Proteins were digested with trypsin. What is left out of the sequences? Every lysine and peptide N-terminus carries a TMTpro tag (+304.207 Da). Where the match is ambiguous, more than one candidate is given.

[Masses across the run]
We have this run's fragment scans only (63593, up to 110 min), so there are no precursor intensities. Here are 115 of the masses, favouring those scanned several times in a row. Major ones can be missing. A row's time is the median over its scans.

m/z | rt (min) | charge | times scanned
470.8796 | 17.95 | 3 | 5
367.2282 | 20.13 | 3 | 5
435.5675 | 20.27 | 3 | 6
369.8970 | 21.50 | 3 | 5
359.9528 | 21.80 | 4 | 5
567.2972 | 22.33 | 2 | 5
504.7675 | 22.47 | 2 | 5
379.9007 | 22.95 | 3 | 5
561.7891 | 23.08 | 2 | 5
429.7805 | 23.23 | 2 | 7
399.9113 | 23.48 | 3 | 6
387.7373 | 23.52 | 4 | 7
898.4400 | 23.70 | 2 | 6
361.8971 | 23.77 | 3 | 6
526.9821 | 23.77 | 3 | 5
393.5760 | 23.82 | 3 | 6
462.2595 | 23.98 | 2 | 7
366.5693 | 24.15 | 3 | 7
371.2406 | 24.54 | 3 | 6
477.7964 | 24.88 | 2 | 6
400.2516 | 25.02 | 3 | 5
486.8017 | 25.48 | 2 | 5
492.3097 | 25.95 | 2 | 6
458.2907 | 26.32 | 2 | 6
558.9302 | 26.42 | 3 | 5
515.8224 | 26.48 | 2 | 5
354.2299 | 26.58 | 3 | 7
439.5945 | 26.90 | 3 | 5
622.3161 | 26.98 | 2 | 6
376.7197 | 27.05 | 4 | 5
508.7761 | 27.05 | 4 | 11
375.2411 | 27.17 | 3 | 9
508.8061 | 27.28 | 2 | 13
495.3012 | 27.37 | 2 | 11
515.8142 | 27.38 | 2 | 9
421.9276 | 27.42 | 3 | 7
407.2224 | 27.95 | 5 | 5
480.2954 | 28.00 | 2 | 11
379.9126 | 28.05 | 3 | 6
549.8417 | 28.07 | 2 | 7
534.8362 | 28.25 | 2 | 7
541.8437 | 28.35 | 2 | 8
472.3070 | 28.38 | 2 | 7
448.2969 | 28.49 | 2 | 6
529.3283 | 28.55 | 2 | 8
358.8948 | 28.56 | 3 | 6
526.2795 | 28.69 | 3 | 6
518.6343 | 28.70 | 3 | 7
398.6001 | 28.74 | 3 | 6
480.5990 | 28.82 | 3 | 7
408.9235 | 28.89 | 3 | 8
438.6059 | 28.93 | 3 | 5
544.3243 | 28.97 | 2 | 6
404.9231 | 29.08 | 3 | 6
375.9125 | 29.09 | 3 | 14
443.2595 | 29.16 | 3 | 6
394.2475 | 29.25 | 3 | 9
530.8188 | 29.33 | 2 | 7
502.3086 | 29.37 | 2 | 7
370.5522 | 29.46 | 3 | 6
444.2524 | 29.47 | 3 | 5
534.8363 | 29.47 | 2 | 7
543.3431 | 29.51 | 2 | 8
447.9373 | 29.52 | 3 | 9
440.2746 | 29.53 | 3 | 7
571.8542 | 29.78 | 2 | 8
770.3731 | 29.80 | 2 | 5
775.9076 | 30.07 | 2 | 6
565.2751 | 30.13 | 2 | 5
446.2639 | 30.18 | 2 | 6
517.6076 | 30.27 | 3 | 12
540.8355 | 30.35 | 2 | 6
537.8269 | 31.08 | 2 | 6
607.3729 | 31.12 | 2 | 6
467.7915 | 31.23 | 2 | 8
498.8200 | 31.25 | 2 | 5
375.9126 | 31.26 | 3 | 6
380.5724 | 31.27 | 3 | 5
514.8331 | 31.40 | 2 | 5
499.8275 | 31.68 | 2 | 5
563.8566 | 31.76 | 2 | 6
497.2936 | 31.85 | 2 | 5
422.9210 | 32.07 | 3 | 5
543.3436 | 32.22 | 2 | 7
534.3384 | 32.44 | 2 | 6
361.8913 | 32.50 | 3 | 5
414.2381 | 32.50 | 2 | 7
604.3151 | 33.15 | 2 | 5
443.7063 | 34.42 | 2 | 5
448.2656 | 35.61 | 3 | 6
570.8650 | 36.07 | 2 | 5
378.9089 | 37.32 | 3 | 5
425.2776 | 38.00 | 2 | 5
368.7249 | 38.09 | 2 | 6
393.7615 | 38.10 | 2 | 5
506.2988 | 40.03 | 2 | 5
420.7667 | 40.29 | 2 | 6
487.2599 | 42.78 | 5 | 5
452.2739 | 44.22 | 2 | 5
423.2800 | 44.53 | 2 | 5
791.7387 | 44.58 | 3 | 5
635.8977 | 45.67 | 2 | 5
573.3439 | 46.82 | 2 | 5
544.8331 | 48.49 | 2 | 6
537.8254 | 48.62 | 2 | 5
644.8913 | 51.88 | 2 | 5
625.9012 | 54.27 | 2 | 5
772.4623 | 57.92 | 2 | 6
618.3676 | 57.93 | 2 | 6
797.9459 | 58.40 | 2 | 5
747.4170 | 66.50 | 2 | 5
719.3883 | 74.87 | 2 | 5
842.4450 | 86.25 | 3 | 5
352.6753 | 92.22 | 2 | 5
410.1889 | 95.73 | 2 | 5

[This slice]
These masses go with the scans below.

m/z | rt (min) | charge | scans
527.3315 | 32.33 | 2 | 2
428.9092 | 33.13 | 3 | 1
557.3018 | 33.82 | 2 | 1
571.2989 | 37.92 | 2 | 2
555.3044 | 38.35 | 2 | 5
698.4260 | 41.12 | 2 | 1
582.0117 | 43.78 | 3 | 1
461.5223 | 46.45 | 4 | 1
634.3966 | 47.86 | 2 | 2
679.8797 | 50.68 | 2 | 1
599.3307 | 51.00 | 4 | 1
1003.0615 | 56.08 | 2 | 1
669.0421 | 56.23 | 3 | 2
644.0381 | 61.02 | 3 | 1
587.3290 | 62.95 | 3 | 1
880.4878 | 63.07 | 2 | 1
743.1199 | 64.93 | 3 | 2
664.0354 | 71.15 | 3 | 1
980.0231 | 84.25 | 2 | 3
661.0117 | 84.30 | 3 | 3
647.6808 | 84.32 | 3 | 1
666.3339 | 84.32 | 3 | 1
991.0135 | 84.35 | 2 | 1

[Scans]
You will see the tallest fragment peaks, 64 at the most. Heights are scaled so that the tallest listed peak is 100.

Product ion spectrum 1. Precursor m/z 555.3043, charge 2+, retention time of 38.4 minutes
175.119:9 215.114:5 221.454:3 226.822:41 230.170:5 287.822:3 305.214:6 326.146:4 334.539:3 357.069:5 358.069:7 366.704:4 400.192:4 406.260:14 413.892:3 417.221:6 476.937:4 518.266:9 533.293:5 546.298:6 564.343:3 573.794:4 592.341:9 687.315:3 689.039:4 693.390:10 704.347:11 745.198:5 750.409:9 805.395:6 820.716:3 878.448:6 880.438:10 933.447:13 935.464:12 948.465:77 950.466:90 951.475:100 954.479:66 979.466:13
Match: TWTGQGR (confidence 99%)
Peak assignments:
175.12	y1
215.11	y2-NH3
305.21	tag ion
400.19	y4-NH3
406.26	b1
417.22	y4
518.27	y5
546.30	precursor-H2O 2+
564.34	a2
592.34	b2
687.32	y6-NH3
693.39	b3
704.35	y6
750.41	b4

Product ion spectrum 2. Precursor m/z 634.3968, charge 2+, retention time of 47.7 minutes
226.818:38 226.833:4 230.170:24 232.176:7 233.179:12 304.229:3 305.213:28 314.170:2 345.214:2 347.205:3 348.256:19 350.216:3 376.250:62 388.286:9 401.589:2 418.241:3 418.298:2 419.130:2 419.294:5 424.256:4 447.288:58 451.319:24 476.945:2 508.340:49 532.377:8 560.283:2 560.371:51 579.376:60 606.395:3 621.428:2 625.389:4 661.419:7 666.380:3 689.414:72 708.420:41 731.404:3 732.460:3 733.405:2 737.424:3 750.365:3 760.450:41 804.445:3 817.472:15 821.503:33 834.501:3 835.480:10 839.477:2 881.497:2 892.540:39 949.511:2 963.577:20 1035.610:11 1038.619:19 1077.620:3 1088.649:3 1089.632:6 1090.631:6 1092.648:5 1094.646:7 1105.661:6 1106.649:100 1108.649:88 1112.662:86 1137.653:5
Match: AALEAGK (confidence 99%)
Peak assignments:
305.21	tag ion
314.17	int. ALE
348.26	a1
376.25	b1
419.29	a2
447.29	b2
451.32	y1
508.34	y2
532.38	a3
560.37	b3
579.38	y3
625.39	precursor-H2O 2+
661.42	a4
689.41	b4
708.42	y4
732.46	a5
760.45	b5
817.47	b6
821.50	y5
892.54	y6

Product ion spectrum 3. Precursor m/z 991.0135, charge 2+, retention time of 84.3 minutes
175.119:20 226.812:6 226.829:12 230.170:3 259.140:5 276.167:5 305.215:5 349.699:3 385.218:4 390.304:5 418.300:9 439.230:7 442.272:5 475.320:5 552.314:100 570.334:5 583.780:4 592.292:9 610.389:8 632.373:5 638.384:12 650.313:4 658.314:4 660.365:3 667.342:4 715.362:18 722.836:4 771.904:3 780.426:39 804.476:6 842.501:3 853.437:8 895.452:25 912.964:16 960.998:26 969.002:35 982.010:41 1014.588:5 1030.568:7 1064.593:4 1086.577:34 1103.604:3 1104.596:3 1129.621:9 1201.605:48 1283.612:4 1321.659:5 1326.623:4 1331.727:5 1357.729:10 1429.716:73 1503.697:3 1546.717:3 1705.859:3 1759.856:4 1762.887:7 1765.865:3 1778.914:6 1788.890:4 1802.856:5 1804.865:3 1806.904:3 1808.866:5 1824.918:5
Match: LGYPITDDLDIYTR plus a sodium ion in place of a proton (+21.982 Da), site not determined (confidence 90%)
Peak assignments:
175.12	y1
259.14	y2-NH3
276.17	y2
305.22	tag ion
390.30	a1
418.30	b1
439.23	y3
475.32	b2
552.31	y4
610.39	a3
638.38	b3
650.31	y5-NH3
667.34	y5
780.43	y6
895.45	y7
982.01	precursor-H2O 2+
1086.58	b7
1201.61	b8
1326.62	y11-NH3
1429.72	b10
1546.72	y13-NH3
1705.86	b12
1778.91	a13
1788.89	b13-H2O
1806.90	b13

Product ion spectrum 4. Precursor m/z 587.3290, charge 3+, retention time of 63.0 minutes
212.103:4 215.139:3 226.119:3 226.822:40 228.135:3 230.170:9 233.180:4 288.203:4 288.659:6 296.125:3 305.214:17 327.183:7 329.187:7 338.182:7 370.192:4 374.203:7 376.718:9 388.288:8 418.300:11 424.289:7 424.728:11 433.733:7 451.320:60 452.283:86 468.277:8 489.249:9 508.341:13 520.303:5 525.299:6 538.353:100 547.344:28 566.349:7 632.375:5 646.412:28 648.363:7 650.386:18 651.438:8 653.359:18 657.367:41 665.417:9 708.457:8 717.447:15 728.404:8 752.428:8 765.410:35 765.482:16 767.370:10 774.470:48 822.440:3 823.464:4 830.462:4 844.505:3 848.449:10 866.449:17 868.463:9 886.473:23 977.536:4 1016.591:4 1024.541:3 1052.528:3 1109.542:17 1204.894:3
Match: FPTDTEGGLSK (confidence 99%)
Peak assignments:
228.14	int. GGL
305.21	tag ion
424.29	a1
451.32	y1
452.28	b1
538.35	y2
632.38	b3-H2O
650.39	b3
651.44	y3
708.46	y4
765.41	b4
765.48	y5
848.45	b5-H2O
866.45	b5
1052.53	b7
1109.54	b8
Likely co-fragmented peptide: IEVAGVGTAPNTGIR, 3+, precursor 587.01. Ions: y2 288.20, b2 547.34, b3 646.41, y6 657.37, b4 717.45, y7 728.40, b5 774.47, y9 886.47

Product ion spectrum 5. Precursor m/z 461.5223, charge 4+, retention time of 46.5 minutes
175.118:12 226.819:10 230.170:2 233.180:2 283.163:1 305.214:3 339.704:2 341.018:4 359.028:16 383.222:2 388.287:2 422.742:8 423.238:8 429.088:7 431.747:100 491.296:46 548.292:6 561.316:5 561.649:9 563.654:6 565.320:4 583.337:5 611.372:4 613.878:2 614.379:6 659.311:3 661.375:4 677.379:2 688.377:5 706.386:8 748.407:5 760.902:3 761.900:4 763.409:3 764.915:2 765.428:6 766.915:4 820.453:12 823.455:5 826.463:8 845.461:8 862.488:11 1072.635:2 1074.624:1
Match: EKDPSLSFRR (confidence 99%)
Peak assignments:
175.12	y1
283.16	y4 2+
305.21	tag ion
339.70	y5 2+
383.22	y6 2+
422.74	y7-H2O 2+
423.24	y7-NH3 2+
431.75	y7 2+
491.30	b3 2+
548.29	y4-NH3
565.32	y4
583.34	b5 2+
661.38	y5-NH3
688.38	int. PSLSFR
748.41	y6-NH3
765.43	y6
826.46	b9-NH3 2+
845.46	y7-NH3
862.49	y7

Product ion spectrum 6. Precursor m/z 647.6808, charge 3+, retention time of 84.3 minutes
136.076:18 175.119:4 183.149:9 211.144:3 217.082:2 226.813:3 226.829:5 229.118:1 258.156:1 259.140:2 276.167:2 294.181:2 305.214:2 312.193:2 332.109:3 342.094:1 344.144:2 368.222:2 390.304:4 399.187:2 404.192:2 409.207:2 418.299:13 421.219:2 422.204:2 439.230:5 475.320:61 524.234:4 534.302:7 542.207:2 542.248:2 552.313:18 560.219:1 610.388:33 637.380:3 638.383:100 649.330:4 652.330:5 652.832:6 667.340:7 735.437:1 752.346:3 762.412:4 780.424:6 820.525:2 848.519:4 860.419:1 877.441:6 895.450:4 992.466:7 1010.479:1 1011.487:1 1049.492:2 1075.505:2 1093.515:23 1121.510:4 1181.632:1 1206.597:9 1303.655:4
Match: unassigned

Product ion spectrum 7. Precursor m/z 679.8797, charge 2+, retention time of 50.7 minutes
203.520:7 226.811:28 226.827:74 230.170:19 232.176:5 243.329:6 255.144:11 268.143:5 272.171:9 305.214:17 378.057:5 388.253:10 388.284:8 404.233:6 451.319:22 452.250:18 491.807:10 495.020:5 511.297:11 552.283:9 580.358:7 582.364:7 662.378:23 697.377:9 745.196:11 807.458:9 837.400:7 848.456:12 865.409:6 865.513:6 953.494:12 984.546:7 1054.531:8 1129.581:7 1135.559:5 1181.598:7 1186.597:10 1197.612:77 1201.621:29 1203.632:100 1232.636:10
Match: TGAQWPAAPR (confidence 70%)
Peak assignments:
255.14	y2-NH3
272.17	y2
305.21	tag ion
511.30	y5
662.38	b4
697.38	y6
848.46	b5
953.49	y9

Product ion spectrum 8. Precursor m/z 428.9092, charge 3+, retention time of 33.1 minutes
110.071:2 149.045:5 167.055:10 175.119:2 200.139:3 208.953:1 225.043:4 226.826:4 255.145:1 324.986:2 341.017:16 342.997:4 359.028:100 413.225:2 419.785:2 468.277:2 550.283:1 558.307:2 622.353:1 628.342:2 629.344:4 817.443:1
Match: YPGLHTHR (confidence 90%)
Peak assignments:
110.07	immonium H
175.12	y1
413.23	y3
468.28	b1
550.28	y4
622.35	b3
817.44	y7

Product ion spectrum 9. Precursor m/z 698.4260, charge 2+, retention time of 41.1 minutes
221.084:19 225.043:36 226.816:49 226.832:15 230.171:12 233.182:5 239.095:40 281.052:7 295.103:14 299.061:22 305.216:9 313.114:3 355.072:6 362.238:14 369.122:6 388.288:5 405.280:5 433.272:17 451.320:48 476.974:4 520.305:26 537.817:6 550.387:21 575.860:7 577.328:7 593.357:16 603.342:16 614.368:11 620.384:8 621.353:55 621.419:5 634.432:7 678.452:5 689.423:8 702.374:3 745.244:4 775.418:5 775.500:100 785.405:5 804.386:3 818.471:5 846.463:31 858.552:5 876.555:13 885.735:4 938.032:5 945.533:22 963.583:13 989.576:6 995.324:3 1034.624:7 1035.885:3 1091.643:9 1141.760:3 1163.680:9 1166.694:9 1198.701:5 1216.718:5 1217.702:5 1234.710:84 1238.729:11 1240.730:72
Match: GASTPGAVK (confidence 99%)
Peak assignments:
305.22	tag ion
362.24	b1
405.28	a2
433.27	b2
451.32	y1
520.31	b3
550.39	y2
593.36	a4
603.34	b4-H2O
621.35	b4
621.42	y3
678.45	y4
689.42	precursor-H2O 2+
775.42	b6
775.50	y5
818.47	a7
846.46	b7
858.55	y6-H2O
876.56	y6
945.53	b8
963.58	y7
1034.62	y8

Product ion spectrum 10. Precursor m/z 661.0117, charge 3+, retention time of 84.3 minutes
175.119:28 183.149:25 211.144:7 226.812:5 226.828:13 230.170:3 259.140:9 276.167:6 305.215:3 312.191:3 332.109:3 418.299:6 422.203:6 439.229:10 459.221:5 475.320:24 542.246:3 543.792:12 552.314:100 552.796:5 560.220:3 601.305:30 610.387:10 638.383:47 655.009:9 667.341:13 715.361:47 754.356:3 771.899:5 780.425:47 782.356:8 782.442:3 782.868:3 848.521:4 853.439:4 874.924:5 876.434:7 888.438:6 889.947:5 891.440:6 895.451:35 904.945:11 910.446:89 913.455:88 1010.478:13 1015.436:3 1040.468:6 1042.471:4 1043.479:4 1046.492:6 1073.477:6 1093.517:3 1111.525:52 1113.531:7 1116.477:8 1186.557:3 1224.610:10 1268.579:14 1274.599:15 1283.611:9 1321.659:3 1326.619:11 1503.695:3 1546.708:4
Same neutral mass and time as scan 3, whose b2, b3, y2, y3, y4, y5, y6 and y7 are here too. So it is probably the same peptide, though this scan can't settle it alone.
Match: unidentified

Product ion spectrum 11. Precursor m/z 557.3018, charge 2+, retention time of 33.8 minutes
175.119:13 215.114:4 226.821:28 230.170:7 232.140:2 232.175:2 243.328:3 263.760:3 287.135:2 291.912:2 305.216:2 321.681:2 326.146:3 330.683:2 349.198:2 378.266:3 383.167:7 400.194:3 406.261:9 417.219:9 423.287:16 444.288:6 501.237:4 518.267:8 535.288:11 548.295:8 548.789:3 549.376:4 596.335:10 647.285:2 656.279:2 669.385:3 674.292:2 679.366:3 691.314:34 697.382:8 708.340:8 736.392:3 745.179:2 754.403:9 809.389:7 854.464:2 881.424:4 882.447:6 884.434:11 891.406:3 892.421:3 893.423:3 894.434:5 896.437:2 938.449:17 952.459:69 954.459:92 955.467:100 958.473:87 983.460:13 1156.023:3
Against scan 1, the neutral mass is about 3.99 Da heavier. Shared peaks include that scan's b1, y1, y4 and y5. Shifted by that mass: that scan's b2 to 596.34, b3 to 697.38, b4 to 754.40, y6 to 708.34.
Match: TW(kyn)TGQGR (confidence 90%)
Peak assignments:
175.12	y1
215.11	y2-NH3
232.14	y2
287.14	int. TGQ
305.22	tag ion
378.27	a1
400.19	y4-NH3
406.26	b1
417.22	y4
501.24	y5-NH3
518.27	y5
548.30	precursor-H2O 2+
548.79	precursor-NH3 2+
596.34	b2
669.39	a3
679.37	b3-H2O
691.31	y6-NH3
697.38	b3
708.34	y6
736.39	b4-H2O
754.40	b4

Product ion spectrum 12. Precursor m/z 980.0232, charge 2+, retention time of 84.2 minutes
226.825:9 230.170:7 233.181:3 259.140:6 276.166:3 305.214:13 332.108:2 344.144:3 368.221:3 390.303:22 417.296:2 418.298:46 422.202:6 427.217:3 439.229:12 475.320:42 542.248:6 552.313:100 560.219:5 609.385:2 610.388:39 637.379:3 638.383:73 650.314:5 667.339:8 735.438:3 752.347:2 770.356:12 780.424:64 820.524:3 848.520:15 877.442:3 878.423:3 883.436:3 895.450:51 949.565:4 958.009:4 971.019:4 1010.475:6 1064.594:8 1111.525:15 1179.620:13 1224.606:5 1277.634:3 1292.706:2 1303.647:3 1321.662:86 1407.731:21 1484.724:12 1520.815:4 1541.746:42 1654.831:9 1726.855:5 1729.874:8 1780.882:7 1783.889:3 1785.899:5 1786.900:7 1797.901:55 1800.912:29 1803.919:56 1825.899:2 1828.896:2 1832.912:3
Compared with scan 3, this peptide measures about 21.98 Da lighter. The peaks in common include scan 3's b2, b3, y2, y3, y4, y5, y6 and y7. Shifted by that mass: scan 3's b7 to 1064.59, b8 to 1179.62, b10 to 1407.73.
Match: LGYPITDDLDIYTR (confidence 99%)
Peak assignments:
259.14	y2-NH3
276.17	y2
305.21	tag ion
332.11	int. TDD
344.14	int. DDL
390.30	a1
418.30	b1
422.20	y3-NH3
427.22	int. PITD
439.23	y3
475.32	b2
542.25	int. PITDD
552.31	y4
610.39	a3
638.38	b3
650.31	y5-NH3
667.34	y5
735.44	b4
780.42	y6
820.52	a5
848.52	b5
877.44	y7-H2O
878.42	y7-NH3
895.45	y7
949.57	b6
971.02	precursor-H2O 2+
1010.48	y8
1064.59	b7
1111.53	y9
1179.62	b8
1224.61	y10
1292.71	b9
1303.65	y11-H2O
1321.66	y11
1407.73	b10
1484.72	y12
1520.82	b11
1541.75	y13

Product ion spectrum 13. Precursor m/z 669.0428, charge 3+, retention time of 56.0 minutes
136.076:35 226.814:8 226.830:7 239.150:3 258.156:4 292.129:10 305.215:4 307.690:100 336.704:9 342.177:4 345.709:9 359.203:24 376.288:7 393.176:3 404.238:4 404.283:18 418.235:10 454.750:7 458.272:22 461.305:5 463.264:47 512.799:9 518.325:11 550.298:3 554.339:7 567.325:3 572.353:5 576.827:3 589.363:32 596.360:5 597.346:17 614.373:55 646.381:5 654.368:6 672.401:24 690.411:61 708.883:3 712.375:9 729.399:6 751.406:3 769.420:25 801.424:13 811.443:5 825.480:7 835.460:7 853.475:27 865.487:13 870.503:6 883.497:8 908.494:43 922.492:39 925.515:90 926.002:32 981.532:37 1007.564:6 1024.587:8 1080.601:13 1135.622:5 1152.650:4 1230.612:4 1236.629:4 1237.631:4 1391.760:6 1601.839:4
Match: VGGATYQVPVDVRPSR (confidence 99%)
Peak assignments:
136.08	immonium Y
258.16	y4 2+
292.13	int. YQ
305.22	tag ion
307.69	y5 2+
342.18	y3-NH3
359.20	y3
376.29	a1
393.18	int. TYQ
404.28	b1
454.75	y8-NH3 2+
461.31	b2
463.26	y8 2+
512.80	y9 2+
518.33	b3
567.33	int. PVDVR
576.83	y10 2+
589.36	b4
596.36	y5-H2O
597.35	y5-NH3
614.37	y5
672.40	b5-H2O
690.41	b5
708.88	y12 2+
712.38	y6-NH3
729.40	y6
801.42	y15 2+
811.44	y7-NH3
825.48	a6
835.46	b6-H2O
853.48	b6
908.49	y8-NH3
925.52	y8
981.53	b7
1007.56	y9-NH3
1024.59	y9
1080.60	b8
1135.62	y10-NH3
1152.65	y10
1391.76	b11
1601.84	y15

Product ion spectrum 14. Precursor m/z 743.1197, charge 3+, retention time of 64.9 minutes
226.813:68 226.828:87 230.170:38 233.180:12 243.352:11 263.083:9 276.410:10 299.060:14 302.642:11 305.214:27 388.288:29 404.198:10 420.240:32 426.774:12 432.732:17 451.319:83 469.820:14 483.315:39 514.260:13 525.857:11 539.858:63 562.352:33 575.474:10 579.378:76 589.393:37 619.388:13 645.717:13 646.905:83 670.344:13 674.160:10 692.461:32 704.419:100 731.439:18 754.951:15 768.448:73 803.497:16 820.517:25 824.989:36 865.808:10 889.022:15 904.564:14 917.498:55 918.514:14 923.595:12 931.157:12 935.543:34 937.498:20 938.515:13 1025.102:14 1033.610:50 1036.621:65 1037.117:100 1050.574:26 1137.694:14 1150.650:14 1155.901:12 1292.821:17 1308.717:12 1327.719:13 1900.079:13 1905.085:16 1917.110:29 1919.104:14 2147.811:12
Match: DKLLVDDQIQK (confidence 99%)
Peak assignments:
305.21	tag ion
420.24	b1
426.77	b2 2+
451.32	y1
483.32	b3 2+
539.86	b4 2+
562.35	y2-NH3
579.38	y2
589.39	b5 2+
646.91	b6 2+
692.46	y3
704.42	b7 2+
768.45	b8 2+
803.50	y4-NH3
820.52	y4
824.99	b9 2+
889.02	b10 2+
904.56	y10 2+
918.51	y5-NH3
935.54	y5
1050.57	y6

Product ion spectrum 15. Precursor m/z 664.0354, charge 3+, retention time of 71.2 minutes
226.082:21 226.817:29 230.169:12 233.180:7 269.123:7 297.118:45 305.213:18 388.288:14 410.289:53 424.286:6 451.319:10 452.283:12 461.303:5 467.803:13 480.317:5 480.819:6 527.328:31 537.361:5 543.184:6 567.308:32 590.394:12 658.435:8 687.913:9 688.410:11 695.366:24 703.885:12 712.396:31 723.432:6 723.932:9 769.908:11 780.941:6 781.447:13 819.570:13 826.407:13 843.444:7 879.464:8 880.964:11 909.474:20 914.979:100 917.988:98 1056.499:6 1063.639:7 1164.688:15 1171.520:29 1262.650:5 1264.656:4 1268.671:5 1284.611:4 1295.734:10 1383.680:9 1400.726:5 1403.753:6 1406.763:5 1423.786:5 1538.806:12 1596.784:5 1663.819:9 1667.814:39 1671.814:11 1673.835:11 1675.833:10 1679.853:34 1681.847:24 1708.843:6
Match: FDQMTEDLVKR (confidence 99%)
Peak assignments:
305.21	tag ion
410.29	y4 2+
424.29	a1
452.28	b1
467.80	y5 2+
567.31	b2
590.39	y2-NH3
695.37	b3
703.89	y9-NH3 2+
712.40	y9 2+
769.91	y10 2+
819.57	y4
826.41	b4
1056.50	b6
1063.64	y6
1164.69	y7
1171.52	b7
1284.61	b8
1295.73	y8
1383.68	b9
1406.76	y9-NH3
1423.79	y9
1538.81	y10

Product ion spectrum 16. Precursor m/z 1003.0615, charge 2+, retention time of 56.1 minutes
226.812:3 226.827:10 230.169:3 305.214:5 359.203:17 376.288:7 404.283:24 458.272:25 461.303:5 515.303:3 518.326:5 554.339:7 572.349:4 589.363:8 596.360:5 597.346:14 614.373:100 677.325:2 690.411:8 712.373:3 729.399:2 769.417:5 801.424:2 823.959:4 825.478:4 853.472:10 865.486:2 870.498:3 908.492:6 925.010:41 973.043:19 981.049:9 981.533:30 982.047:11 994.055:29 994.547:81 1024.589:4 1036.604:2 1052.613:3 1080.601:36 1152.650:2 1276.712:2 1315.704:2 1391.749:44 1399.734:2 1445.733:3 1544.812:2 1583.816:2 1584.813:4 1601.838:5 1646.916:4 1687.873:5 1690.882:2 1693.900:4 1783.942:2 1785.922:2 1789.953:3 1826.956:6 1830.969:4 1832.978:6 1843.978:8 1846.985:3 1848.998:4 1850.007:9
The same neutral mass as scan 13, in a different charge state and at about the same time. Shared peaks include scan 13's b11, y3, y5, y6, y9, y10, y15 and y15 2+.
Match: VGGATYQVPVDVRPSR (confidence 99%)
Peak assignments:
305.21	tag ion
359.20	y3
376.29	a1
404.28	b1
461.30	b2
515.30	y4
518.33	b3
589.36	b4
596.36	y5-H2O
597.35	y5-NH3
614.37	y5
690.41	b5
712.37	y6-NH3
729.40	y6
801.42	y15 2+
823.96	b13 2+
825.48	a6
853.47	b6
908.49	y8-NH3
981.53	b7
994.06	precursor-H2O 2+
994.55	precursor-NH3 2+
1024.59	y9
1080.60	b8
1152.65	y10
1276.71	b10
1315.70	y11
1391.75	b11
1399.73	y12-NH3
1544.81	y14
1583.82	y15-H2O
1584.81	y15-NH3
1601.84	y15
1646.92	b13

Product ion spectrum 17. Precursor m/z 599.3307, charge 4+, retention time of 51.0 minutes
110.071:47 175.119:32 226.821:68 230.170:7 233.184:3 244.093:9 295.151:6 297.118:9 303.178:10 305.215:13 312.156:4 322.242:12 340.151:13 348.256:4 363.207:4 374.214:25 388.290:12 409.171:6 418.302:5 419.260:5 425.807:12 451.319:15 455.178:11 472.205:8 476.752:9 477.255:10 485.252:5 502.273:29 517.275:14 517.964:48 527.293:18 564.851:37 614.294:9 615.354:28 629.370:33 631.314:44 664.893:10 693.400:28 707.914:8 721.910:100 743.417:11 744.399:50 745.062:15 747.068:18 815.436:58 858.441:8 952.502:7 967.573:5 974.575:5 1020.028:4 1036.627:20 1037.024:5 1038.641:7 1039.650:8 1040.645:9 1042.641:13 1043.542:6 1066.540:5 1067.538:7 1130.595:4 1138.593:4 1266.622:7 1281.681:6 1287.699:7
Match: LKYDEAGGHAINNIDR (confidence 99%)
Peak assignments:
110.07	immonium H
175.12	y1
305.22	tag ion
418.30	b1
425.81	b2 2+
476.75	y8 2+
477.26	y8 2+ iso1
517.28	y4
527.29	b9 3+
564.85	b4 2+
614.29	y5-NH3
629.37	b5 2+
631.31	y5
664.89	b6 2+
693.40	b7 2+
721.91	b8 2+
744.40	y6
815.44	y7
952.50	y8
1066.54	y10
1067.54	y10 iso1
1266.62	y12

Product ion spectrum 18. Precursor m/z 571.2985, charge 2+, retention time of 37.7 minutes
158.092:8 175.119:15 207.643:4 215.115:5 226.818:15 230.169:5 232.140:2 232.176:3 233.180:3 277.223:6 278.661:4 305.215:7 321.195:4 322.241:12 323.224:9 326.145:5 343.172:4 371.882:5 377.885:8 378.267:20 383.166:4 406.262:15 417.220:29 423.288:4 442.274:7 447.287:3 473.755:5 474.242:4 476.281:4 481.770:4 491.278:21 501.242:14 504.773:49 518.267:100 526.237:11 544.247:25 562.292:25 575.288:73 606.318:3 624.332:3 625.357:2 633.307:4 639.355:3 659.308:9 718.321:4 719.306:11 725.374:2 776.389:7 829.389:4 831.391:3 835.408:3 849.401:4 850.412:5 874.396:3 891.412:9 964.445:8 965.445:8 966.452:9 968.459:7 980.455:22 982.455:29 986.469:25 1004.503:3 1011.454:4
Compared with scan 1, this peptide measures about 31.99 Da heavier. The peaks in common include that scan's b1, y1, y4 and y5. Moved by the same mass: that scan's b2 to 624.33, b3 to 725.37.
Match: TW(diox)TGQGR (confidence 90%)
Peak assignments:
158.09	y1-NH3
175.12	y1
215.12	y2-NH3
232.14	y2
305.22	tag ion
343.17	y3-NH3
378.27	a1
406.26	b1
417.22	y4
501.24	y5-NH3
518.27	y5
562.29	precursor-H2O 2+
606.32	b2-H2O
624.33	b2
718.32	y6-H2O
719.31	y6-NH3
725.37	b3

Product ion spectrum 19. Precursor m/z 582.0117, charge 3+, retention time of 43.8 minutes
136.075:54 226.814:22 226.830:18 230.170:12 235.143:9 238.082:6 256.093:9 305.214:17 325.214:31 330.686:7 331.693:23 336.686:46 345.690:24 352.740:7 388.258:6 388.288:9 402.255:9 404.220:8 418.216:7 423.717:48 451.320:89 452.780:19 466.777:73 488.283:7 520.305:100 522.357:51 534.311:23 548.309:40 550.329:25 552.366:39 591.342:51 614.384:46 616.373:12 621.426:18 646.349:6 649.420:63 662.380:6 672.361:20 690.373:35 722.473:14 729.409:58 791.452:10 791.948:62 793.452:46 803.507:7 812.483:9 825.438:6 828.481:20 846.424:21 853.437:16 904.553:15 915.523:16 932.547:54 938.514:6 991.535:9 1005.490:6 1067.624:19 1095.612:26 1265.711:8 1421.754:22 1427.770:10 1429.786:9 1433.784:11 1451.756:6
Match: RTAVAEYPTK (confidence 99%)
Peak assignments:
136.08	immonium Y
305.21	tag ion
325.21	y3 2+
402.26	b5 2+
451.32	y1
466.78	b6 2+
548.31	b7 2+
552.37	y2
616.37	b3-NH3
649.42	y3
803.51	b5
812.48	y4
904.55	a6
915.52	b6-NH3
932.55	b6
1095.61	b7
1265.71	y9-H2O

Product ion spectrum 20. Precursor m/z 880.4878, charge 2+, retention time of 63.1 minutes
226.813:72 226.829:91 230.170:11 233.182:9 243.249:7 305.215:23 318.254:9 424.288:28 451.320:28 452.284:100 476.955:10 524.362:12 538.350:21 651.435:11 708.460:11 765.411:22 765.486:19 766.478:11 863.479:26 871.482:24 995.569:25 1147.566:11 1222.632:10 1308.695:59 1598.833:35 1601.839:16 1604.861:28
Same neutral mass as scan 4, in a different charge state and at about the same time. The peaks in common include that scan's b1, b4, y1, y2, y3, y4 and y5.
Match: FPTDTEGGLSK (confidence 99%)
Peak assignments:
305.22	tag ion
424.29	a1
451.32	y1
452.28	b1
538.35	y2
651.44	y3
708.46	y4
765.41	b4
765.49	y5
871.48	precursor-H2O 2+
995.57	y7
1222.63	b9
1308.70	y10

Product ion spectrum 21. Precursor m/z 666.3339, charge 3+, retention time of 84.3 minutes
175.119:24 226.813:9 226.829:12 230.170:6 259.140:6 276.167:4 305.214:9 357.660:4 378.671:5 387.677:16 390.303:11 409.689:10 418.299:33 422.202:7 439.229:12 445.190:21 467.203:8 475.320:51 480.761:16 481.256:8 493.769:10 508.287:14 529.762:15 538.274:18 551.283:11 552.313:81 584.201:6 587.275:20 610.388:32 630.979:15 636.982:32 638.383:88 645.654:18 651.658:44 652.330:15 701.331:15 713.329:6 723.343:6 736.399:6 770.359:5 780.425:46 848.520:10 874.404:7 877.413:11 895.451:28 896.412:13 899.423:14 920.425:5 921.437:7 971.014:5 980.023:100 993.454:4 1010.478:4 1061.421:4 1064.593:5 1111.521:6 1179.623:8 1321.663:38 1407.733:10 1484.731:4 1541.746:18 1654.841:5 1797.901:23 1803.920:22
Relative to scan 12, this peptide measures about 37.95 Da heavier. Recurring here: that scan's b2, b3, b5, b7, b8, y2, y3 and y4.
Match: LGYPITDDLDIYTR + a calcium ion in place of two protons (+37.947 Da) (site open) (confidence 90%)
Peak assignments:
175.12	y1
259.14	y2-NH3
276.17	y2
305.21	tag ion
390.30	a1
409.69	y6 2+
418.30	b1
422.20	y3-NH3
439.23	y3
445.19	int. ITDD
467.20	y7 2+
475.32	b2
552.31	y4
610.39	a3
638.38	b3
848.52	b5
1064.59	b7
1179.62	b8

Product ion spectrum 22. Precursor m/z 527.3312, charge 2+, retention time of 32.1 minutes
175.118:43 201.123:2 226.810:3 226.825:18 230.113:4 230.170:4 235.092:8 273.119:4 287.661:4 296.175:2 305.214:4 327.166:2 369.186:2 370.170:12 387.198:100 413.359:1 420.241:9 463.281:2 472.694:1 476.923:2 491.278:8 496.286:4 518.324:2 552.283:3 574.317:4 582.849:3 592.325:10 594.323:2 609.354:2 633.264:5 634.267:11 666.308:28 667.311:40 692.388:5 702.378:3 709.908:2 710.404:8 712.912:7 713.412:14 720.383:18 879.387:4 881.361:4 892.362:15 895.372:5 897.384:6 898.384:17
Match: unassigned

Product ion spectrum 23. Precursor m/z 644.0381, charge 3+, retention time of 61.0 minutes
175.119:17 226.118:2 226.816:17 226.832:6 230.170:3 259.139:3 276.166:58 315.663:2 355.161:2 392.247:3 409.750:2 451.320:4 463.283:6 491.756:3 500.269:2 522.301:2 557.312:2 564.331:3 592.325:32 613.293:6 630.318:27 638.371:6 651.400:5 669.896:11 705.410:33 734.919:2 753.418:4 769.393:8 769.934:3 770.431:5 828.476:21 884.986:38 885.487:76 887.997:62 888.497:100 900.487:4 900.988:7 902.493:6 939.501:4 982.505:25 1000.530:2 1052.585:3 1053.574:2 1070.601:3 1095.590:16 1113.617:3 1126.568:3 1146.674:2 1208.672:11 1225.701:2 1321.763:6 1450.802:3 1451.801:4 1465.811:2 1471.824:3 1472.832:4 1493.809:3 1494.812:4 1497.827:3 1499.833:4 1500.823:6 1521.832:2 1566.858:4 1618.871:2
Match: SAEILINVRPQETR (confidence 99%)
Peak assignments:
175.12	y1
226.12	int. PQ
259.14	y2-NH3
276.17	y2
315.66	y5 2+
355.16	int. PQE
392.25	b1
463.28	b2
491.76	y8-NH3 2+
500.27	y8 2+
564.33	a3
592.33	b3
613.29	y5-NH3
630.32	y5
669.90	y11 2+
705.41	b4
769.39	y6-NH3
769.93	y13 2+
770.43	y13 2+ iso1
885.49	y7
982.51	y8-NH3
1095.59	y9-NH3
1208.67	y10-NH3
1225.70	y10
1321.76	y11-NH3
1450.80	y12-NH3
1451.80	y12-NH3 iso1
1521.83	y13-NH3

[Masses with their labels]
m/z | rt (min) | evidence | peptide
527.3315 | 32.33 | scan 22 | not assigned
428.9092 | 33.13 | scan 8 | YPGLHTHR
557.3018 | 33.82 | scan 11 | TW(kyn)TGQGR
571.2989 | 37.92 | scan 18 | TW(diox)TGQGR
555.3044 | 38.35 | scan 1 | TWTGQGR
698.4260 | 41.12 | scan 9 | GASTPGAVK
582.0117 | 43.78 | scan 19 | RTAVAEYPTK
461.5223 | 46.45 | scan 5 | EKDPSLSFRR
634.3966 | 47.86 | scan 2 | AALEAGK
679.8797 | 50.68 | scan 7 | TGAQWPAAPR (uncertain)
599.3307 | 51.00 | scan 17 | LKYDEAGGHAINNIDR
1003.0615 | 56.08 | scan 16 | VGGATYQVPVDVRPSR
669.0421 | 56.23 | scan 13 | VGGATYQVPVDVRPSR
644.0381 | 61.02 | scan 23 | SAEILINVRPQETR
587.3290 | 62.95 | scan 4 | FPTDTEGGLSK
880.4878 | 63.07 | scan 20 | FPTDTEGGLSK
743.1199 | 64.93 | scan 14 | DKLLVDDQIQK
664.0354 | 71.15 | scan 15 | FDQMTEDLVKR
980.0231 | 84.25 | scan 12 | LGYPITDDLDIYTR
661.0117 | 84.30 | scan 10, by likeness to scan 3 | LGYPITDDLDIYTR, carrying a sodium ion in place of a proton (+21.982 Da) at an undetermined site
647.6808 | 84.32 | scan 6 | not assigned
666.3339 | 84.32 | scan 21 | LGYPITDDLDIYTR plus a calcium ion in place of two protons (+37.947 Da), site not determined
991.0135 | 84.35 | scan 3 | LGYPITDDLDIYTR with a sodium ion in place of a proton (+21.982 Da); the site is not settled